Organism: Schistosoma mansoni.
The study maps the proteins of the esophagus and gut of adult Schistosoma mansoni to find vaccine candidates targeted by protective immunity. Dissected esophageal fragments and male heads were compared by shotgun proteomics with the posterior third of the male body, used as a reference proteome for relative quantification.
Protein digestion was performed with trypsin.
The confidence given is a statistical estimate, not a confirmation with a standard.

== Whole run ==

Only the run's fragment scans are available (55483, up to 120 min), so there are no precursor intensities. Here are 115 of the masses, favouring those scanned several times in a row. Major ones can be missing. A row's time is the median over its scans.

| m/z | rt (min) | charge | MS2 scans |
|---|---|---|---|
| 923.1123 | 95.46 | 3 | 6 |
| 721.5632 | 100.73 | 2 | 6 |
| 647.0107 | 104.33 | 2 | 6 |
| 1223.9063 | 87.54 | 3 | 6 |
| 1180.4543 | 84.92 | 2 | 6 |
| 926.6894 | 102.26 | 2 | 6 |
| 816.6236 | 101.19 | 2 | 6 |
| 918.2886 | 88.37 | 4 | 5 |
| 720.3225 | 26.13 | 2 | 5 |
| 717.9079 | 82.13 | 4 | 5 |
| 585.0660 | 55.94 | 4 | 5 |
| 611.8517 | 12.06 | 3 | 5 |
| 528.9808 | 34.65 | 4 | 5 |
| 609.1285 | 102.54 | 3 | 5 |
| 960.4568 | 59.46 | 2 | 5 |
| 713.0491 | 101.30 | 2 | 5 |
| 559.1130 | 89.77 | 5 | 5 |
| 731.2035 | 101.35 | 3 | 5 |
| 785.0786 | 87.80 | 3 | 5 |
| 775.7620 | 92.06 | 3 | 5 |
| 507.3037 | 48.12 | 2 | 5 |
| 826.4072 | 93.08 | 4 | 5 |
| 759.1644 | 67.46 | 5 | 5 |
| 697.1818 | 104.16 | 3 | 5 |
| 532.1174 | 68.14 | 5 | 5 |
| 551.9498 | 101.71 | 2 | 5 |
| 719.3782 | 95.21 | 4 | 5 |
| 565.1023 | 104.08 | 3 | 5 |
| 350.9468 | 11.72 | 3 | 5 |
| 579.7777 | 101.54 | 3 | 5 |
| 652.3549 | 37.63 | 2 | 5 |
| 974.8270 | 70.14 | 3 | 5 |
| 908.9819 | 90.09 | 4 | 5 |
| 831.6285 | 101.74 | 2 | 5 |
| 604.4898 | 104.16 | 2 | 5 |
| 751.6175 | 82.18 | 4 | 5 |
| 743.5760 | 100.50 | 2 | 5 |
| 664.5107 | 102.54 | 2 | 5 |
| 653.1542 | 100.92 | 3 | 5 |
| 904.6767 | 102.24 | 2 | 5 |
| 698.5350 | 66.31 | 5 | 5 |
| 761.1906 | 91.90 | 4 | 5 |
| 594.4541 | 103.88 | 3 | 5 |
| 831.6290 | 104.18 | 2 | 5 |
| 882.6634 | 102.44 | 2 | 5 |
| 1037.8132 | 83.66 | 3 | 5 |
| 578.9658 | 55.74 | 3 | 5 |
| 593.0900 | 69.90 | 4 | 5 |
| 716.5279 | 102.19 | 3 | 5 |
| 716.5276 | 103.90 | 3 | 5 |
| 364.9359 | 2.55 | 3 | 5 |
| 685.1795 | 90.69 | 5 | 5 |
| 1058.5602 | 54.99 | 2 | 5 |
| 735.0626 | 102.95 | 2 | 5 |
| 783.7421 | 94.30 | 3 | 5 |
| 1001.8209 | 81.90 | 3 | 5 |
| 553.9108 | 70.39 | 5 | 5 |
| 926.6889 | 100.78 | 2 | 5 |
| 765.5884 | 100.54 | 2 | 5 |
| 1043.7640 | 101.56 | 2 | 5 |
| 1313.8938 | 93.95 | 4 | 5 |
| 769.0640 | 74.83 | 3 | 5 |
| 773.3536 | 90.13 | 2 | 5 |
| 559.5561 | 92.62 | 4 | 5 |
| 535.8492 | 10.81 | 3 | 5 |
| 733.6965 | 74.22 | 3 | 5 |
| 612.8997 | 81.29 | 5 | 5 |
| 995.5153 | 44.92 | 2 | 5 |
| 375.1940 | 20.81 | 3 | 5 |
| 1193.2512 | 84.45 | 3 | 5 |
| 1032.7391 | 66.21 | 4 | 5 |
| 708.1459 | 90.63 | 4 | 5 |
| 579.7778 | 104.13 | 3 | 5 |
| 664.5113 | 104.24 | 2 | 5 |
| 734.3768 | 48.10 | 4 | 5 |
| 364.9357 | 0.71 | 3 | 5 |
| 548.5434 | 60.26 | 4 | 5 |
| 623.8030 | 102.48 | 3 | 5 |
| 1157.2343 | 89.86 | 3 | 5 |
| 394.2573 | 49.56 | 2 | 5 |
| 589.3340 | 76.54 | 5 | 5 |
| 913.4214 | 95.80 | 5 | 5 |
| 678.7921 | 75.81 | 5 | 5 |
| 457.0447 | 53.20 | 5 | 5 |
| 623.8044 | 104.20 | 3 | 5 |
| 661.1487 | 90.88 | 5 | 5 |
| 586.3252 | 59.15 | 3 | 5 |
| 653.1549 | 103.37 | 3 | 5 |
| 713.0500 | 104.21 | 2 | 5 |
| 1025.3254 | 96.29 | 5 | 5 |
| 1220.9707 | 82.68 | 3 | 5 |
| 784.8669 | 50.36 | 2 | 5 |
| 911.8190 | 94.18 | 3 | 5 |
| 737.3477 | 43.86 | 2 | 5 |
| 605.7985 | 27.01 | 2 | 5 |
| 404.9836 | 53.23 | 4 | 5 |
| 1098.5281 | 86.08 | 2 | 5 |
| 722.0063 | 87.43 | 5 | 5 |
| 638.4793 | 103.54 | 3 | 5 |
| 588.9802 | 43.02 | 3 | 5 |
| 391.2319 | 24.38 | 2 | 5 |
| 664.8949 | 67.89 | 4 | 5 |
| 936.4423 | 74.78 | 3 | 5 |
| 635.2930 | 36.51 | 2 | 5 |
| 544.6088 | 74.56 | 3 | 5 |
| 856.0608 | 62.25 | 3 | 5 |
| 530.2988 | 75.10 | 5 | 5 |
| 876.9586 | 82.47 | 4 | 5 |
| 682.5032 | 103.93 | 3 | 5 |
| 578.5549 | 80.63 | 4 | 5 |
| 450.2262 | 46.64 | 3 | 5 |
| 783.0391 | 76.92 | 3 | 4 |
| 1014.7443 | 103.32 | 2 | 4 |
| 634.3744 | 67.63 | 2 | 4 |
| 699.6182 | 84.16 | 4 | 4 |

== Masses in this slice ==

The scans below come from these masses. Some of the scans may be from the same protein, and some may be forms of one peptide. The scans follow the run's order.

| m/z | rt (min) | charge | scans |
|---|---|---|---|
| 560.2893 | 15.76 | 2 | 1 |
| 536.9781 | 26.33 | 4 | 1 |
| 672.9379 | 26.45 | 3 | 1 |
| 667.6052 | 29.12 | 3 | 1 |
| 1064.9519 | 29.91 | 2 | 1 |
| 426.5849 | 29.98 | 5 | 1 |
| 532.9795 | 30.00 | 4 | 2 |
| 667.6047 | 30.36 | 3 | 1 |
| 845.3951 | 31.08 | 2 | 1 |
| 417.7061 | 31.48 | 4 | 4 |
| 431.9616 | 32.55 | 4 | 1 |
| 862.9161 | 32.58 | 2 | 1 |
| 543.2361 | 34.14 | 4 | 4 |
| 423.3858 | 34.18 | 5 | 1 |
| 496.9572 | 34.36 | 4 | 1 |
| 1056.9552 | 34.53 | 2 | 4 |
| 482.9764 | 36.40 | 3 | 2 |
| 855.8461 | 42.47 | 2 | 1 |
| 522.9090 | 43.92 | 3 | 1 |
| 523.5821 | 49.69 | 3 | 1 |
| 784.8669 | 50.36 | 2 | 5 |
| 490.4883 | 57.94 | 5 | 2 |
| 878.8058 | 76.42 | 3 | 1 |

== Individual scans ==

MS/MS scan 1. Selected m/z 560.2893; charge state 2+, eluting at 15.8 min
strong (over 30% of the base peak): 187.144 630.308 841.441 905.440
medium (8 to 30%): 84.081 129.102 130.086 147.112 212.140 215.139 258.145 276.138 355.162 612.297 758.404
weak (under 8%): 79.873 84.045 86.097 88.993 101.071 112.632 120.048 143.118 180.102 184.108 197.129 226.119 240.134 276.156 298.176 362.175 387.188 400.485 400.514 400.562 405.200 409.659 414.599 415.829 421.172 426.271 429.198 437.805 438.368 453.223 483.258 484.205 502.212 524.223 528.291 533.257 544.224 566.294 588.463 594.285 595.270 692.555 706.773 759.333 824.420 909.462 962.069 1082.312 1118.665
Ranked matches: {"TLM(+15.99)KPQEEK": "99%"}
Protein: Glutathione S-transferase class-mu 28 kDa isozyme (GST28, P09792)
Ion assignments: 84.045 immonium E-H2O; 84.081 immonium K-NH3; 86.097 immonium L/I; 101.071 immonium Q; 129.102 y1-H2O; 130.086 y1-NH3; 147.112 y1; 187.144 a2; 197.129 b2-H2O; 215.139 b2; 226.119 internal PQ; 258.145 y2-H2O; 276.138 internal M(+15.99)K; 276.156 y2; 298.176 b3-CH4SO; 355.162 internal PQE; 362.175 b3; 387.188 y3-H2O; 405.200 y3; 426.271 b4-CH4SO; 453.223 y7 2+; 483.258 internal KPQE; 484.205 internal PQEE; 528.291 precursor-CH4SO 2+; 533.257 y4; 612.297 y5-H2O; 630.308 y5; 758.404 y6; 841.441 y7-CH4SO; 905.440 y7; 909.462 b8-CH4SO

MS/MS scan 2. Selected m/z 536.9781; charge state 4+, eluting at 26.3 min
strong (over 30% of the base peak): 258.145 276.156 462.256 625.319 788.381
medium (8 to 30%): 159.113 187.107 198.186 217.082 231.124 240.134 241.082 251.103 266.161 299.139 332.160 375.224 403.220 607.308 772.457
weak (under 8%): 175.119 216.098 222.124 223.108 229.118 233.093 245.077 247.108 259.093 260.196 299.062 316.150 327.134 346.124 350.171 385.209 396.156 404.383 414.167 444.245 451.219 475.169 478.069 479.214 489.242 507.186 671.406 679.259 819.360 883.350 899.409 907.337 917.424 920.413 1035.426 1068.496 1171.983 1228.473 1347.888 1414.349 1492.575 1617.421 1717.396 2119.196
Ranked matches: {"KHHM(+15.99)M(+15.99)GETDEEYYSVEK": "99%"}
Protein: Glutathione S-transferase class-mu 28 kDa isozyme (GST28, P09792)
Ion assignments: 159.113 internal SV-CO; 187.107 internal SV; 217.082 internal TD; 223.108 internal YS-CO; 229.118 internal VE; 233.093 internal YS-H2O; 241.082 internal EE-H2O; 245.077 internal DE; 251.103 internal YS; 258.145 y2-H2O; 259.093 internal EE; 266.161 b2; 276.156 y2; 299.139 internal YY-CO; 316.150 internal SVE; 327.134 internal YY; 332.160 internal YSV-H2O; 346.124 internal ETD; 350.171 internal YSV; 375.224 y3; 385.209 b3-H2O; 396.156 internal YYS-H2O; 403.220 b3; 414.167 internal YYS; 444.245 y4-H2O; 462.256 y4; 475.169 internal ETDE; 479.214 internal YSVE; 607.308 y5-H2O; 625.319 y5; 679.259 b11 2+; 788.381 y6; 819.360 b7-CH4SO; 883.350 b7; 899.409 y7-H2O; 917.424 y7; 1035.426 b9-CH4SO; 1228.473 b10

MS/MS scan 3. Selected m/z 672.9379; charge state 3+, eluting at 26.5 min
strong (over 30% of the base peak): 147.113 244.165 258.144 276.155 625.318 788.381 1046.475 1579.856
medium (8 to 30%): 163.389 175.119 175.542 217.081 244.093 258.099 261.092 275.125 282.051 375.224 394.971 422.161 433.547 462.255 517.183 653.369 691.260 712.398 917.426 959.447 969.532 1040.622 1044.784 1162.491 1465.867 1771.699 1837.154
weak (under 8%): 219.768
Compared with scan 2, the neutral mass is about 128.09 Da lighter. Shared peaks include that scan's y2, y3, y4, y5, y6 and y7. Shifted by that mass: that scan's b3 to 275.125 (b2 here).
Ranked matches: {"HHM(+15.99)M(+15.99)GETDEEYYSVEK": "99%"}
Protein: Glutathione S-transferase class-mu 28 kDa isozyme (GST28, P09792)
Ion assignments: 147.113 y1; 217.081 internal TD; 258.144 y2-H2O; 275.125 b2; 276.155 y2; 375.224 y3; 422.161 b3; 462.255 y4; 625.318 y5; 691.260 b6-CH4SO; 788.381 y6; 917.426 y7; 1046.475 y8

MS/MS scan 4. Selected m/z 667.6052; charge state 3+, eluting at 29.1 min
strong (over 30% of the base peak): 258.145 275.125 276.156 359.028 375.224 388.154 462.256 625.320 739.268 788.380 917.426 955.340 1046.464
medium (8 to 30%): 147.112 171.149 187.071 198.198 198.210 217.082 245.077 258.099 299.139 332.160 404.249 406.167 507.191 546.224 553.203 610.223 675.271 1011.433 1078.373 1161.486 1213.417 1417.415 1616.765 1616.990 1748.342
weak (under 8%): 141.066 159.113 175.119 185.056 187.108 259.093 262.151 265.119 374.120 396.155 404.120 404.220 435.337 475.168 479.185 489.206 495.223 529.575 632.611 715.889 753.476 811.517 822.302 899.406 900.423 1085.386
Relative to scan 3, this peptide measures about 16.00 Da lighter. Shared peaks include scan 3's y1, y2, y3, y4, y5, y6, y7 and y8. Shifted by that mass: that scan's b3 to 406.167.
Ranked matches: {"HHMM(+15.99)GETDEEYYSVEK": "98%"}
Protein: Glutathione S-transferase class-mu 28 kDa isozyme (GST28, P09792)
Ion assignments: 147.112 y1; 159.113 internal SV-CO; 187.071 internal GE; 187.108 internal SV; 217.082 internal TD; 245.077 internal DE; 258.145 y2-H2O; 259.093 internal EE; 275.125 b2; 276.156 y2; 374.120 internal DEE; 375.224 y3; 388.154 b3-H2O; 406.167 b3; 462.256 y4; 475.168 internal ETDE; 489.206 b4-CH4SO; 546.224 b5-CH4SO; 553.203 b4; 610.223 b5; 625.320 y5; 675.271 b6-CH4SO; 739.268 b6; 788.380 y6; 822.302 b7-H2O; 899.406 y7-H2O; 917.426 y7; 955.340 b8; 1046.464 y8; 1161.486 y9; 1213.417 b10

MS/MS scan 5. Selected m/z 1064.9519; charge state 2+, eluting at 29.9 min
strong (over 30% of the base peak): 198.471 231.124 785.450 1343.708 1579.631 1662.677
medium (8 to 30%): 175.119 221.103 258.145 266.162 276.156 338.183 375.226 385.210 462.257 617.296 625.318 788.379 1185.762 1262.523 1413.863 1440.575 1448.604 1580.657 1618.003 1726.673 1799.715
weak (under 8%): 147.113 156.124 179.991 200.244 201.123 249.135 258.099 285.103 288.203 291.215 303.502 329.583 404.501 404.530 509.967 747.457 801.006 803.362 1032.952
Compared with scan 2, this peptide measures about 15.99 Da lighter. The peaks in common include that scan's b2, y2, y3, y4, y5 and y6.
Ranked matches: {"KHHM(+15.99)MGETDEEYYSVEK": "75%", "KHHMM(+15.99)GETDEEYYSVEK": "25%"}
Protein: Glutathione S-transferase class-mu 28 kDa isozyme (GST28, P09792)
Ion assignments (top candidate): 147.113 y1; 249.135 b2-NH3; 258.145 y2-H2O; 266.162 b2; 276.156 y2; 375.226 y3; 385.210 b3-H2O; 462.257 y4; 617.296 b5-CH4SO; 625.318 y5; 788.379 y6; 803.362 b7-CH4SO; 1032.952 precursor-CH4SO 2+; 1262.523 y10; 1440.575 b12-CH4SO; 1448.604 y12; 1579.631 y13; 1662.677 y14-CH4SO; 1726.673 y14

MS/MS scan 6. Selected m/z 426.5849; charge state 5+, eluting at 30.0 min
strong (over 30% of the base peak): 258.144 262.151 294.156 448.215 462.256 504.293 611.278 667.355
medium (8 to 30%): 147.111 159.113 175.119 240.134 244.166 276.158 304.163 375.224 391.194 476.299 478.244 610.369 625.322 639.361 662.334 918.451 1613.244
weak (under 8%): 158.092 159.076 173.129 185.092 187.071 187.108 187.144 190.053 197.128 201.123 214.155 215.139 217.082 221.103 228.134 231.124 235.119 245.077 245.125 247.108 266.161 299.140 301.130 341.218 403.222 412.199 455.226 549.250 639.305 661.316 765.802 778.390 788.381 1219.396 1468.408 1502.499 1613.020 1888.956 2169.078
Compared with scan 2, the neutral mass is about 16.00 Da lighter. The peaks in common include that scan's b2, b3, y2, y3, y4, y5 and y6.
Ranked matches: {"KHHMM(+15.99)GETDEEYYSVEK": "55%", "KHHM(+15.99)MGETDEEYYSVEK": "45%"}
Protein: Glutathione S-transferase class-mu 28 kDa isozyme (GST28, P09792)
Ion assignments (top candidate): 147.111 y1; 258.144 y2-H2O; 266.161 b2; 276.158 y2; 304.163 y5-H2O 2+; 375.224 y3; 403.222 b3; 462.256 y4; 625.322 y5; 788.381 y6
Probable co-eluting peptide: GVHPIYYGESR (3+), giving 175.119 y1; 262.151 y2; 294.156 b3; 391.194 y3; 448.215 y4; 504.293 b5; 611.278 y5; 667.355 b6

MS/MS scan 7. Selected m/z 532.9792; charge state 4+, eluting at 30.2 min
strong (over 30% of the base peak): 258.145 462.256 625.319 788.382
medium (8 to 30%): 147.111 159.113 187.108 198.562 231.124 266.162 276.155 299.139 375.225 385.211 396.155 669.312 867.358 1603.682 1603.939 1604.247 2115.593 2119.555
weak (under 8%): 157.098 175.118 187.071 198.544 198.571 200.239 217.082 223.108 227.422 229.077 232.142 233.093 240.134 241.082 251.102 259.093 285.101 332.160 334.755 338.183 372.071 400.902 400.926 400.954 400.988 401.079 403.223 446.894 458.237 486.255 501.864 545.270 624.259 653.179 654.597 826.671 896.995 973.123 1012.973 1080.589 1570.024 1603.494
Relative to scan 2, the neutral mass is about 16.00 Da lighter. The peaks in common include that scan's b2, b3, y2, y3, y4, y5 and y6. Moved by the same mass: that scan's b7 to 867.358.
Ranked matches: {"KHHMM(+15.99)GETDEEYYSVEK": "50%", "KHHM(+15.99)MGETDEEYYSVEK": "45%"}
Protein: Glutathione S-transferase class-mu 28 kDa isozyme (GST28, P09792)
Ion assignments (top candidate): 147.111 y1; 159.113 internal SV-CO; 187.071 internal GE; 187.108 internal SV; 217.082 internal TD; 223.108 internal YS-CO; 233.093 internal YS-H2O; 241.082 internal EE-H2O; 251.102 internal YS; 258.145 y2-H2O; 259.093 internal EE; 266.162 b2; 276.155 y2; 375.225 y3; 385.211 b3-H2O; 403.223 b3; 462.256 y4; 625.319 y5; 788.382 y6; 867.358 b7

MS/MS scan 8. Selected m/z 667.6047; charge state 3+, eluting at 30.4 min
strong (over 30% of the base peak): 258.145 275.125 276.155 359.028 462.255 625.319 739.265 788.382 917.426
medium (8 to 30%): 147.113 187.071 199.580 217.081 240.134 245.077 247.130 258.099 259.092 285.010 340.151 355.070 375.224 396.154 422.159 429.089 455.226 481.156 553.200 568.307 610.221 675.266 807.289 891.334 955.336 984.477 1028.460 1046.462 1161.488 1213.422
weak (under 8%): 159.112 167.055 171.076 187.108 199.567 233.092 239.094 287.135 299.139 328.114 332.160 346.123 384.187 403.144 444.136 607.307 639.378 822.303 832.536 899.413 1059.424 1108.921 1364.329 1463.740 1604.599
The same precursor as scan 4. A modification may sit on another residue here, which would move the fragments between the two sites. Shared peaks include that scan's y2, y3, y4, y5, y6, y7, y8 and y9.
Ranked matches: {"HHM(+15.99)MGETDEEYYSVEK": "95%", "HHMM(+15.99)GETDEEYYSVEK": "5%"}
Protein: Glutathione S-transferase class-mu 28 kDa isozyme (GST28, P09792)
Ion assignments (top candidate): 147.113 y1; 159.112 internal SV-CO; 187.071 internal GE; 187.108 internal SV; 217.081 internal TD; 245.077 internal DE; 247.130 a2; 258.145 y2-H2O; 259.092 internal EE; 275.125 b2; 276.155 y2; 328.114 internal ETD-H2O; 346.123 internal ETD; 375.224 y3; 403.144 internal GETD; 422.159 b3; 462.255 y4; 553.200 b4; 607.307 y5-H2O; 610.221 b5; 625.319 y5; 675.266 b6-CH4SO; 739.265 b6; 788.382 y6; 822.303 b7-H2O; 899.413 y7-H2O; 917.426 y7; 955.336 b8; 1028.460 y8-H2O; 1046.462 y8; 1161.488 y9; 1213.422 b10

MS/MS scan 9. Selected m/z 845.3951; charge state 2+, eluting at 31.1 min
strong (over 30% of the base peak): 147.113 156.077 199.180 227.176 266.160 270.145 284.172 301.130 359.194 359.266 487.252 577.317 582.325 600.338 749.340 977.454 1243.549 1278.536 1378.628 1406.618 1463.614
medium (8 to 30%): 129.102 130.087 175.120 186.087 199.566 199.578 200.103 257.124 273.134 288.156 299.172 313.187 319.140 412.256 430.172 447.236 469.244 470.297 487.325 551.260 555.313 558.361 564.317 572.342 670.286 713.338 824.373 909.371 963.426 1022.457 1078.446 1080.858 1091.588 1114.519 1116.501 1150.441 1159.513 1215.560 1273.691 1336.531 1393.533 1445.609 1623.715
Ranked matches: {"LIGQAEDVEHEYHK + a sodium ion in place of a proton (+21.982 Da) (site open)": "90%"}
Protein: Glutathione S-transferase class-mu 28 kDa isozyme (GST28, P09792)
Ion assignments: 129.102 y1-H2O; 130.087 y1-NH3; 147.113 y1; 186.087 internal GQ; 199.180 a2; 200.103 internal QA; 227.176 b2; 257.124 internal GQA; 266.160 y2-H2O; 273.134 internal YH-CO; 284.172 y2; 299.172 internal IGQ; 301.130 internal YH; 412.256 b4; 430.172 internal HEY; 447.236 y3; 713.338 y5; 963.426 y7; 977.454 b9; 1078.446 y8; 1114.519 b10; 1215.560 a11; 1243.549 b11; 1278.536 y10; 1378.628 a12; 1406.618 b12; 1445.609 y12-H2O; 1463.614 y12

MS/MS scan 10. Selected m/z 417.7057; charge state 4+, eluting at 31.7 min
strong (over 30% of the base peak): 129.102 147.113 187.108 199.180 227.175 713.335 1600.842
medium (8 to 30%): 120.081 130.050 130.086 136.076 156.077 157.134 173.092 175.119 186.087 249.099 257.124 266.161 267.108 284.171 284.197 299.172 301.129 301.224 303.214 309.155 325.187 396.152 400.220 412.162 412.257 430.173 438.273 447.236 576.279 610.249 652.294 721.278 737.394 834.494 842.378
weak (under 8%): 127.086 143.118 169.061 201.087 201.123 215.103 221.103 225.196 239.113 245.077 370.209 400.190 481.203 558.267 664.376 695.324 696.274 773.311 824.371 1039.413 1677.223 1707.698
Relative to scan 9, this peptide measures about 21.98 Da lighter. Shared peaks include scan 9's b2, b4, y1, y2, y3 and y5.
Ranked matches: {"LIGQAEDVEHEYHK": "99%"}
Protein: Glutathione S-transferase class-mu 28 kDa isozyme (GST28, P09792)
Ion assignments: 129.102 y1-H2O; 130.086 y1-NH3; 136.076 immonium Y; 147.113 y1; 199.180 a2; 227.175 b2; 257.124 internal GQA; 266.161 y2-H2O; 284.171 y2; 284.197 b3; 299.172 internal IGQ; 370.209 internal IGQA; 396.152 internal EHE; 412.162 internal HEY-H2O; 412.257 b4; 430.173 internal HEY; 447.236 y3; 481.203 internal DVEH; 558.267 y4-H2O; 576.279 y4; 695.324 y5-H2O; 713.335 y5; 824.371 y6-H2O; 842.378 y6

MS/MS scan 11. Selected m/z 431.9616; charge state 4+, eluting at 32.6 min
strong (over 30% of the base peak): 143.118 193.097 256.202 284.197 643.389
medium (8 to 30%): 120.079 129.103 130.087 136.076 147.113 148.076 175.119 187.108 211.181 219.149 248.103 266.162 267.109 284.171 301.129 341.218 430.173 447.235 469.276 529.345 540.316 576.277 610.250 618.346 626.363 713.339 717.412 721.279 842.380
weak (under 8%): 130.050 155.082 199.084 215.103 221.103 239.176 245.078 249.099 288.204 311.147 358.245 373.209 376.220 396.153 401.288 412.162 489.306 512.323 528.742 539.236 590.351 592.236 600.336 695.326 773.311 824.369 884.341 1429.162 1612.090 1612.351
Against scan 10, the neutral mass is about 57.02 Da heavier. Recurring here: that scan's y1, y2, y3, y4, y5 and y6. Shifted by that mass: scan 10's b2 to 284.197, b3 to 341.218, b4 to 469.276.
Ranked matches: {"(+57.02)-LIGQAEDVEHEYHK": "70%"}
Protein: Glutathione S-transferase class-mu 28 kDa isozyme (GST28, P09792), if the peptide is right
Ion assignments: 129.103 y1-H2O; 130.087 y1-NH3; 136.076 immonium Y; 143.118 a1; 147.113 y1; 187.108 internal DV-CO; 215.103 internal DV; 245.078 internal ED; 249.099 internal EH-H2O; 256.202 a2; 266.162 y2-H2O; 267.109 internal EH; 284.171 y2; 284.197 b2; 301.129 internal YH; 341.218 b3; 396.153 internal EHE; 412.162 internal HEY-H2O; 430.173 internal HEY; 447.235 y3; 469.276 b4; 512.323 a5; 528.742 y8 2+; 540.316 b5; 576.277 y4; 695.326 y5-H2O; 713.339 y5; 824.369 y6-H2O; 842.380 y6

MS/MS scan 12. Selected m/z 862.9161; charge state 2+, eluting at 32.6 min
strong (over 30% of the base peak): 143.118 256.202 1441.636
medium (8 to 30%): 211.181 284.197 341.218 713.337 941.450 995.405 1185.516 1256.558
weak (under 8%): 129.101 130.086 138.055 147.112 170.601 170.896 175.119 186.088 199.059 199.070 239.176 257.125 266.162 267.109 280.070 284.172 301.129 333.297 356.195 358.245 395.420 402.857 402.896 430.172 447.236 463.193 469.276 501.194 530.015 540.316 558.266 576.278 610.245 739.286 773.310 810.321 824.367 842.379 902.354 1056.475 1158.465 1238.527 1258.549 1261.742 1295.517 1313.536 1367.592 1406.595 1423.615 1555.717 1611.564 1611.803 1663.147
Relative to scan 10, the neutral mass is about 57.02 Da heavier. Recurring here: scan 10's y1, y2, y3, y4, y5 and y6. Shifted by that mass: that scan's b2 to 284.197, b3 to 341.218, b4 to 469.276.
Ranked matches: {"(+57.02)-LIGQAEDVEHEYHK": "70%"}
Protein: Glutathione S-transferase class-mu 28 kDa isozyme (GST28, P09792), if the peptide is right
Ion assignments: 129.101 y1-H2O; 130.086 y1-NH3; 143.118 a1; 147.112 y1; 186.088 internal GQ; 256.202 a2; 257.125 internal GQA; 266.162 y2-H2O; 267.109 internal EH; 284.172 y2; 284.197 b2; 301.129 internal YH; 341.218 b3; 430.172 internal HEY; 447.236 y3; 469.276 b4; 540.316 b5; 558.266 y4-H2O; 576.278 y4; 713.337 y5; 824.367 y6-H2O; 842.379 y6; 941.450 y7; 1056.475 y8; 1185.516 y9; 1256.558 y10; 1367.592 y11-NH3; 1423.615 y12-H2O

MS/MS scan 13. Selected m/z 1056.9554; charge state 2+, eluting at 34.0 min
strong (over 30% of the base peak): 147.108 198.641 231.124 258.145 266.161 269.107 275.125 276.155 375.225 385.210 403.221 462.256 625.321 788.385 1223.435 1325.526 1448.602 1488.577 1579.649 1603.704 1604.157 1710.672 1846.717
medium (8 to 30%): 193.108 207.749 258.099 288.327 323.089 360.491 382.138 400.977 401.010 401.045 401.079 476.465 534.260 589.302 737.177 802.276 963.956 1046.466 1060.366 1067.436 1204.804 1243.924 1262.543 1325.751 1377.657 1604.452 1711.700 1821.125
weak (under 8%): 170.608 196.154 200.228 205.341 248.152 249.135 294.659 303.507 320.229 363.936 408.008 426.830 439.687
Compared with scan 2, this peptide measures about 31.99 Da lighter. Recurring here: scan 2's b2, b3, y2, y3, y4, y5 and y6.
Ranked matches: {"KHHMMGETDEEYYSVEK": "99%"}
Protein: Glutathione S-transferase class-mu 28 kDa isozyme (GST28, P09792)
Ion assignments: 248.152 b2-H2O; 249.135 b2-NH3; 258.145 y2-H2O; 266.161 b2; 269.107 internal HM; 275.125 internal HH; 276.155 y2; 375.225 y3; 385.210 b3-H2O; 403.221 b3; 462.256 y4; 534.260 b4; 625.321 y5; 788.385 y6; 1046.466 y8; 1067.436 b9; 1262.543 y10; 1325.526 b11; 1448.602 y12; 1488.577 b12; 1579.649 y13; 1710.672 y14

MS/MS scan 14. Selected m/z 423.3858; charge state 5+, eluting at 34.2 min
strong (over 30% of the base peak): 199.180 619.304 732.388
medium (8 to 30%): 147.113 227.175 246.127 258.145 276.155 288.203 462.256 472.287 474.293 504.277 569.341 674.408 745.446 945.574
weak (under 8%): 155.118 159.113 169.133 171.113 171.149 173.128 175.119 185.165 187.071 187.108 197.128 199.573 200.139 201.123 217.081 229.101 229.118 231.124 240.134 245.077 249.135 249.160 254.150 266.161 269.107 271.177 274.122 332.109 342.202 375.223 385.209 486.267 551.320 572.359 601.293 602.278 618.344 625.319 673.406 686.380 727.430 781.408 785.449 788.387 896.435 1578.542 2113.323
The same neutral mass as scan 13, in a different charge state and at about the same time. Shared peaks include scan 13's b2, y2, y3, y4, y5 and y6.
Ranked matches: {"KHHMMGETDEEYYSVEK": "90%"}
Protein: Glutathione S-transferase class-mu 28 kDa isozyme (GST28, P09792)
Ion assignments: 147.113 y1; 249.135 b2-NH3; 258.145 y2-H2O; 266.161 b2; 276.155 y2; 375.223 y3; 385.209 b3-H2O; 462.256 y4; 625.319 y5; 788.387 y6

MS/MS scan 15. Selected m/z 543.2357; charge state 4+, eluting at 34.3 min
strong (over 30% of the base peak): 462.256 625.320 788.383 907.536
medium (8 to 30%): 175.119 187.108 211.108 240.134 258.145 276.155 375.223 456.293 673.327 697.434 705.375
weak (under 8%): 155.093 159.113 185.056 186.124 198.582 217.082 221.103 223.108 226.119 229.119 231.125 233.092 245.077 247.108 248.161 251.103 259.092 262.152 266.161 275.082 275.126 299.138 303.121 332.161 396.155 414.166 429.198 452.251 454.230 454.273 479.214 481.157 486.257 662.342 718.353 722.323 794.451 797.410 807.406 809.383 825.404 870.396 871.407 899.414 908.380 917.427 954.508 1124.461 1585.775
Ranked matches: {"KHH(+57.02)MMGETDEEYYSVEK": "30%", "(+57.02)-KHHMMGETDEEYYSVEK": "20%", "KHHM(+57.02)MGETDEEYYSVEK": "5%"}
Protein: Glutathione S-transferase class-mu 28 kDa isozyme (GST28, P09792), if the peptide is right
Ion assignments (top candidate): 258.145 y2-H2O; 266.161 b2; 276.155 y2; 375.223 y3; 396.155 internal YYS-H2O; 414.166 internal YYS; 462.256 y4; 479.214 internal YSVE; 625.320 y5; 722.323 b5; 788.383 y6; 899.414 y7-H2O; 908.380 b7; 917.427 y7; 1124.461 b9

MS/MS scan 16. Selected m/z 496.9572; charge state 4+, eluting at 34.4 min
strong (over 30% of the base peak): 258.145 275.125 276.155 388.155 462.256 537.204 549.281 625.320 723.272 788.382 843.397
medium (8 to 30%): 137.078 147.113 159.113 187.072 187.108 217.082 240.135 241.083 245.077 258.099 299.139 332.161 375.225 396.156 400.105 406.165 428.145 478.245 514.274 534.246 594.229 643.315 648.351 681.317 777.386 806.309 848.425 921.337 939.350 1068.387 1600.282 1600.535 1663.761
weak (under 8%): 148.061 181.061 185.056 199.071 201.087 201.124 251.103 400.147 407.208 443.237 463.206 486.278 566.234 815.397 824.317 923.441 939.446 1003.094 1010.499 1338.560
Compared with scan 8, the neutral mass is about 15.99 Da lighter. The peaks in common include scan 8's b2, y1, y2, y3, y4, y5 and y6. Moved by the same mass: that scan's b3 to 406.165, b4 to 537.204, b5 to 594.229, b6 to 723.272, b8 to 939.350.
Ranked matches: {"HHMMGETDEEYYSVEK": "99%"}
Protein: Glutathione S-transferase class-mu 28 kDa isozyme (GST28, P09792)
Ion assignments: 147.113 y1; 159.113 internal SV-CO; 187.072 internal GE; 187.108 internal SV; 199.071 internal TD-H2O; 217.082 internal TD; 245.077 internal DE; 251.103 internal YS; 258.145 y2-H2O; 275.125 b2; 276.155 y2; 375.225 y3; 388.155 b3-H2O; 400.147 internal HMM; 406.165 b3; 462.256 y4; 537.204 b4; 566.234 a5; 594.229 b5; 625.320 y5; 723.272 b6; 788.382 y6; 806.309 b7-H2O; 824.317 b7; 921.337 b8-H2O; 939.350 b8; 1068.387 b9

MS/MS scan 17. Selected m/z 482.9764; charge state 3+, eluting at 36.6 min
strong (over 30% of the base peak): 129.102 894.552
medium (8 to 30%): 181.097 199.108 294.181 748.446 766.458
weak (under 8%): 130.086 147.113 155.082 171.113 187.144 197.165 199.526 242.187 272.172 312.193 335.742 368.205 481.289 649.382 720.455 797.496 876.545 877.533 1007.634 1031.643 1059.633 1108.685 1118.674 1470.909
Ranked matches: {"IKPTIPGGRLPAVK": "90%"}
Protein: Glutathione S-transferase class-mu 28 kDa isozyme (GST28, P09792)
Ion assignments: 129.102 y1-H2O; 130.086 y1-NH3; 147.113 y1; 242.187 b2; 294.181 internal PTI-H2O; 312.193 internal PTI; 368.205 internal PGGR; 481.289 internal PGGRL; 797.496 y8; 877.533 y9-NH3; 894.552 y9; 1007.634 y10; 1108.685 y11

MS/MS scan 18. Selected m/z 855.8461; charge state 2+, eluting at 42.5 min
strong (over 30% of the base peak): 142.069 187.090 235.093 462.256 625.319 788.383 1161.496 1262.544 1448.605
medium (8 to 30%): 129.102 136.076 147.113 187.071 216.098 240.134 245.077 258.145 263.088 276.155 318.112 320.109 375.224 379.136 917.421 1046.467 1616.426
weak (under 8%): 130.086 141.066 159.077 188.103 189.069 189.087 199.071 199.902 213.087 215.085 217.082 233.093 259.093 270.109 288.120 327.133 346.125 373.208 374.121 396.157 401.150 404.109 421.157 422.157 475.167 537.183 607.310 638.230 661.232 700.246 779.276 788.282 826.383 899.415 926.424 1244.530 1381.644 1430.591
Compared with scan 16, the neutral mass is about 274.12 Da lighter. Recurring here: that scan's y1, y2, y3, y4, y5 and y6. Moved by the same mass: that scan's b4 to 263.088 (b2 here), b5 to 320.109 (b3 here).
Ranked matches: {"MMGETDEEYYSVEK": "99%"}
Protein: Glutathione S-transferase class-mu 28 kDa isozyme (GST28, P09792)
Ion assignments: 129.102 y1-H2O; 130.086 y1-NH3; 136.076 immonium Y; 147.113 y1; 159.077 internal GE-CO; 187.071 internal GE; 189.069 internal MG; 189.087 internal TD-CO; 199.071 internal TD-H2O; 217.082 internal TD; 235.093 a2; 245.077 b2-H2O; 258.145 y2-H2O; 259.093 internal EE; 263.088 b2; 270.109 internal GET-H2O; 276.155 y2; 288.120 internal GET; 318.112 internal MGE; 320.109 b3; 327.133 internal YY; 346.125 internal ETD; 374.121 internal DEE; 375.224 y3; 422.157 internal EEY; 462.256 y4; 475.167 internal ETDE; 537.183 internal DEEY; 607.310 y5-H2O; 625.319 y5; 788.383 y6; 899.415 y7-H2O; 917.421 y7; 1046.467 y8; 1161.496 y9; 1244.530 y10-H2O; 1262.544 y10; 1430.591 y12-H2O; 1448.605 y12

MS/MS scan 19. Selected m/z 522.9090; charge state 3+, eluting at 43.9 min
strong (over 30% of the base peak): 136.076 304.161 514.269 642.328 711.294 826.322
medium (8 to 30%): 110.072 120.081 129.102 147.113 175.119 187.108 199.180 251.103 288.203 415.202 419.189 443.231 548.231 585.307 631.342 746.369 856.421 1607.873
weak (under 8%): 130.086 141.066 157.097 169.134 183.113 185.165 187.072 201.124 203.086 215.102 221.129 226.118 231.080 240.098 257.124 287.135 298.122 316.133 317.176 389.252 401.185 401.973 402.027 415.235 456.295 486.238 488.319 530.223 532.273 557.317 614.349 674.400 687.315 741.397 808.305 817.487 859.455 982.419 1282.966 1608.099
Ranked matches: {"M(+15.99)T(-18.01)LVAAGVDYEDER": "90%"}
Protein: Glutathione S-transferase class-mu 28 kDa isozyme (GST28, P09792)
Ion assignments: 129.102 internal GV-CO; 136.076 immonium Y; 157.097 internal GV; 175.119 y1; 187.108 internal VD-CO; 203.086 a2; 215.102 internal VD; 231.080 b2; 287.135 y2-NH3; 304.161 y2; 415.235 a4; 419.189 y3; 443.231 b4; 514.269 b5; 530.223 y4-H2O; 548.231 y4; 585.307 b6; 642.328 b7; 711.294 y5; 741.397 b8; 808.305 y6-H2O; 826.322 y6; 856.421 b9; 982.419 y8

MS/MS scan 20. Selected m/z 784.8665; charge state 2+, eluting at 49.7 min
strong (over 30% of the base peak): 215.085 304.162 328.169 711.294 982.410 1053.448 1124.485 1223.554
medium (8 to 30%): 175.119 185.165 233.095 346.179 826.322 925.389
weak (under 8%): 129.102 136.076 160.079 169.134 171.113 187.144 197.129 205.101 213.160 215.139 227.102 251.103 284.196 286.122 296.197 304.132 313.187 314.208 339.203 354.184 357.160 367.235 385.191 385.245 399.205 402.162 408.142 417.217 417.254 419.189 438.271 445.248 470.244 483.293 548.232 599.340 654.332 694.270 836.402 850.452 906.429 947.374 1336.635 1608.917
Against scan 19, the neutral mass is about 2.01 Da heavier. Recurring here: scan 19's y1, y2, y3, y4, y5, y6 and y8. Shifted by that mass: that scan's b2 to 233.095, b4 to 445.248.
Ranked matches: {"MTLVAAGVDYEDER": "99%"}
Protein: Glutathione S-transferase class-mu 28 kDa isozyme (GST28, P09792)
Ion assignments: 136.076 immonium Y; 171.113 internal VA; 175.119 y1; 185.165 internal LV-CO; 187.144 internal TL-CO; 197.129 internal TL-H2O; 205.101 a2; 213.160 internal LV; 215.085 b2-H2O; 215.139 internal TL; 233.095 b2; 284.196 internal LVA; 296.197 internal TLV-H2O; 304.162 y2; 314.208 internal TLV; 328.169 b3-H2O; 346.179 b3; 385.245 internal TLVA; 402.162 y3-NH3; 408.142 internal DYE; 417.254 a4; 419.189 y3; 445.248 b4; 548.232 y4; 694.270 y5-NH3; 711.294 y5; 826.322 y6; 925.389 y7; 982.410 y8; 1053.448 y9; 1124.485 y10; 1223.554 y11; 1336.635 y12

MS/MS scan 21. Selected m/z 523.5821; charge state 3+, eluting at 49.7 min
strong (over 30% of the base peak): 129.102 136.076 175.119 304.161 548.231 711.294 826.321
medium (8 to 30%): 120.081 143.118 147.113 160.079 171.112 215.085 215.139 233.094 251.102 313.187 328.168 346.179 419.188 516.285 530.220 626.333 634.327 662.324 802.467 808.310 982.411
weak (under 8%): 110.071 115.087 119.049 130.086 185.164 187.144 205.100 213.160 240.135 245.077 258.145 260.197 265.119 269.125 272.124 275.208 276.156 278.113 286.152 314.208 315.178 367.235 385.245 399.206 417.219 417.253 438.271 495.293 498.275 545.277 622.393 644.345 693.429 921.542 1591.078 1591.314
The same neutral mass as scan 20, in a different charge state and at about the same time. The peaks in common include scan 20's b3, y1, y2, y3, y4, y5, y6 and y8.
Ranked matches: {"MTLVAAGVDYEDER": "98%"}
Protein: Glutathione S-transferase class-mu 28 kDa isozyme (GST28, P09792)
Ion assignments: 136.076 immonium Y; 143.118 internal VA-CO; 171.112 internal VA; 175.119 y1; 185.164 internal LV-CO; 187.144 internal TL-CO; 205.100 a2; 213.160 internal LV; 215.085 b2-H2O; 215.139 internal TL; 233.094 b2; 245.077 internal ED; 272.124 internal GVD; 286.152 y2-H2O; 304.161 y2; 314.208 internal TLV; 328.168 b3-H2O; 346.179 b3; 385.245 internal TLVA; 419.188 y3; 498.275 b5-H2O; 516.285 b5; 530.220 y4-H2O; 548.231 y4; 626.333 b7-H2O; 644.345 b7; 711.294 y5; 808.310 y6-H2O; 826.321 y6; 982.411 y8

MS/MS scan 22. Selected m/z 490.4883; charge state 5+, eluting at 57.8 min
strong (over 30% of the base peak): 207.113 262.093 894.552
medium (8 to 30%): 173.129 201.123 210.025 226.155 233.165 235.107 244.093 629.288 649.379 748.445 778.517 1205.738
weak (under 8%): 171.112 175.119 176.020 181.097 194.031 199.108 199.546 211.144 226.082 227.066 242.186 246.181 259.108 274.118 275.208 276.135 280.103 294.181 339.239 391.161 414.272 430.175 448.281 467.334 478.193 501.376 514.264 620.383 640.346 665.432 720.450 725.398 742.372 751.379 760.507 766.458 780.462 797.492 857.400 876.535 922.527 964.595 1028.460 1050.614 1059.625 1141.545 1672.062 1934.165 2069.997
Ranked matches: {"ISFQDWPKIKPTIPGGRLPAVK": "90%"}
Protein: Glutathione S-transferase class-mu 28 kDa isozyme (GST28, P09792)
Ion assignments: 173.129 a2; 201.123 b2; 246.181 y2; 339.239 internal PKI; 391.161 internal FQD; 414.272 y4; 430.175 internal QDW; 467.334 internal PKIK; 478.193 internal SFQD; 665.432 internal PKIKPT; 797.492 y8; 894.552 y9; 1205.738 y12; 1672.062 y16

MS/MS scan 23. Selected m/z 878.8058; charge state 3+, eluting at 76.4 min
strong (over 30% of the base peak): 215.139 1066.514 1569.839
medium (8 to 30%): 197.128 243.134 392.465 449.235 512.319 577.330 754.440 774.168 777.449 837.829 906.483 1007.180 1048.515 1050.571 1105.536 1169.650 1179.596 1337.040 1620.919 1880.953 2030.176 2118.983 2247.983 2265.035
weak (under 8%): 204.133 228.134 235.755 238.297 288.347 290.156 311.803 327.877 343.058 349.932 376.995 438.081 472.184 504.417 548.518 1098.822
Ranked matches: {"EILNGKVPVLFNMIC(+57.02)ESLKGSTGK": "90%"}
Protein: a variant or close relative of Glutathione S-transferase class-mu 28 kDa isozyme (GST28, P09792)
Ion assignments: 197.128 internal VP; 204.133 y2; 215.139 a2; 228.134 internal LN; 243.134 b2; 449.235 y5; 577.330 y6; 754.440 b7; 777.449 y8; 906.483 y9; 1048.515 y10-H2O; 1066.514 y10; 1179.596 y11; 1880.953 y17

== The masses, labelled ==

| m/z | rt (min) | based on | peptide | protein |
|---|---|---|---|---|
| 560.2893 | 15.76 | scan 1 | TLM(+15.99)KPQEEK | GST28 |
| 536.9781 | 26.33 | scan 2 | KHHM(+15.99)M(+15.99)GETDEEYYSVEK | GST28 |
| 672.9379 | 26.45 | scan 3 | HHM(+15.99)M(+15.99)GETDEEYYSVEK | GST28 |
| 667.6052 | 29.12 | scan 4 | HHMM(+15.99)GETDEEYYSVEK | GST28 |
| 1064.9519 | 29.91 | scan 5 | KHHM(+15.99)MGETDEEYYSVEK (site uncertain) | GST28 |
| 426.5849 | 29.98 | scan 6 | KHHMM(+15.99)GETDEEYYSVEK (site uncertain) | GST28 |
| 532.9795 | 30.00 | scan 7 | KHHMM(+15.99)GETDEEYYSVEK (site uncertain) | GST28 |
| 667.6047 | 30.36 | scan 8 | HHM(+15.99)MGETDEEYYSVEK (site uncertain) | GST28 |
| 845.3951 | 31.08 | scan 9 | LIGQAEDVEHEYHK and a sodium ion in place of a proton (+21.982 Da), position not fixed by the fragments | GST28 |
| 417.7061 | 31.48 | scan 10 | LIGQAEDVEHEYHK | GST28 |
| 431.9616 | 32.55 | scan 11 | (+57.02)-LIGQAEDVEHEYHK (uncertain) | GST28, if the peptide is right |
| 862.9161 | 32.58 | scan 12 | (+57.02)-LIGQAEDVEHEYHK (uncertain) | GST28, if the peptide is right |
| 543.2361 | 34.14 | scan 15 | KHH(+57.02)MMGETDEEYYSVEK (only a guess) | GST28, if the peptide is right |
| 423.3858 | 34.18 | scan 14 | KHHMMGETDEEYYSVEK | GST28 |
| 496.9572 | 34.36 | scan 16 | HHMMGETDEEYYSVEK | GST28 |
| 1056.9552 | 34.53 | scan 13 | KHHMMGETDEEYYSVEK | GST28 |
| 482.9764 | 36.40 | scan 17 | IKPTIPGGRLPAVK | GST28 |
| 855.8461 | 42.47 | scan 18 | MMGETDEEYYSVEK | GST28 |
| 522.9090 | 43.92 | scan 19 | M(+15.99)T(-18.01)LVAAGVDYEDER | GST28 |
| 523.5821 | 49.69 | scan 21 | MTLVAAGVDYEDER | GST28 |
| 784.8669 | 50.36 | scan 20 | MTLVAAGVDYEDER | GST28 |
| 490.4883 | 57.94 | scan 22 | ISFQDWPKIKPTIPGGRLPAVK | GST28 |
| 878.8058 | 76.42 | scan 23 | EILNGKVPVLFNMIC(+57.02)ESLKGSTGK | a variant or close relative of GST28 |

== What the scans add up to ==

- Scans 1, 2, 3, 4, 5, 6, 7, 8, 9, 10, 13, 14, 16, 17, 18, 19, 20, 21, 22 and 23: 9 peptides of Glutathione S-transferase class-mu 28 kDa isozyme (GST28, P09792) or of its close relatives. Scans 11, 12 and 15 may belong here too.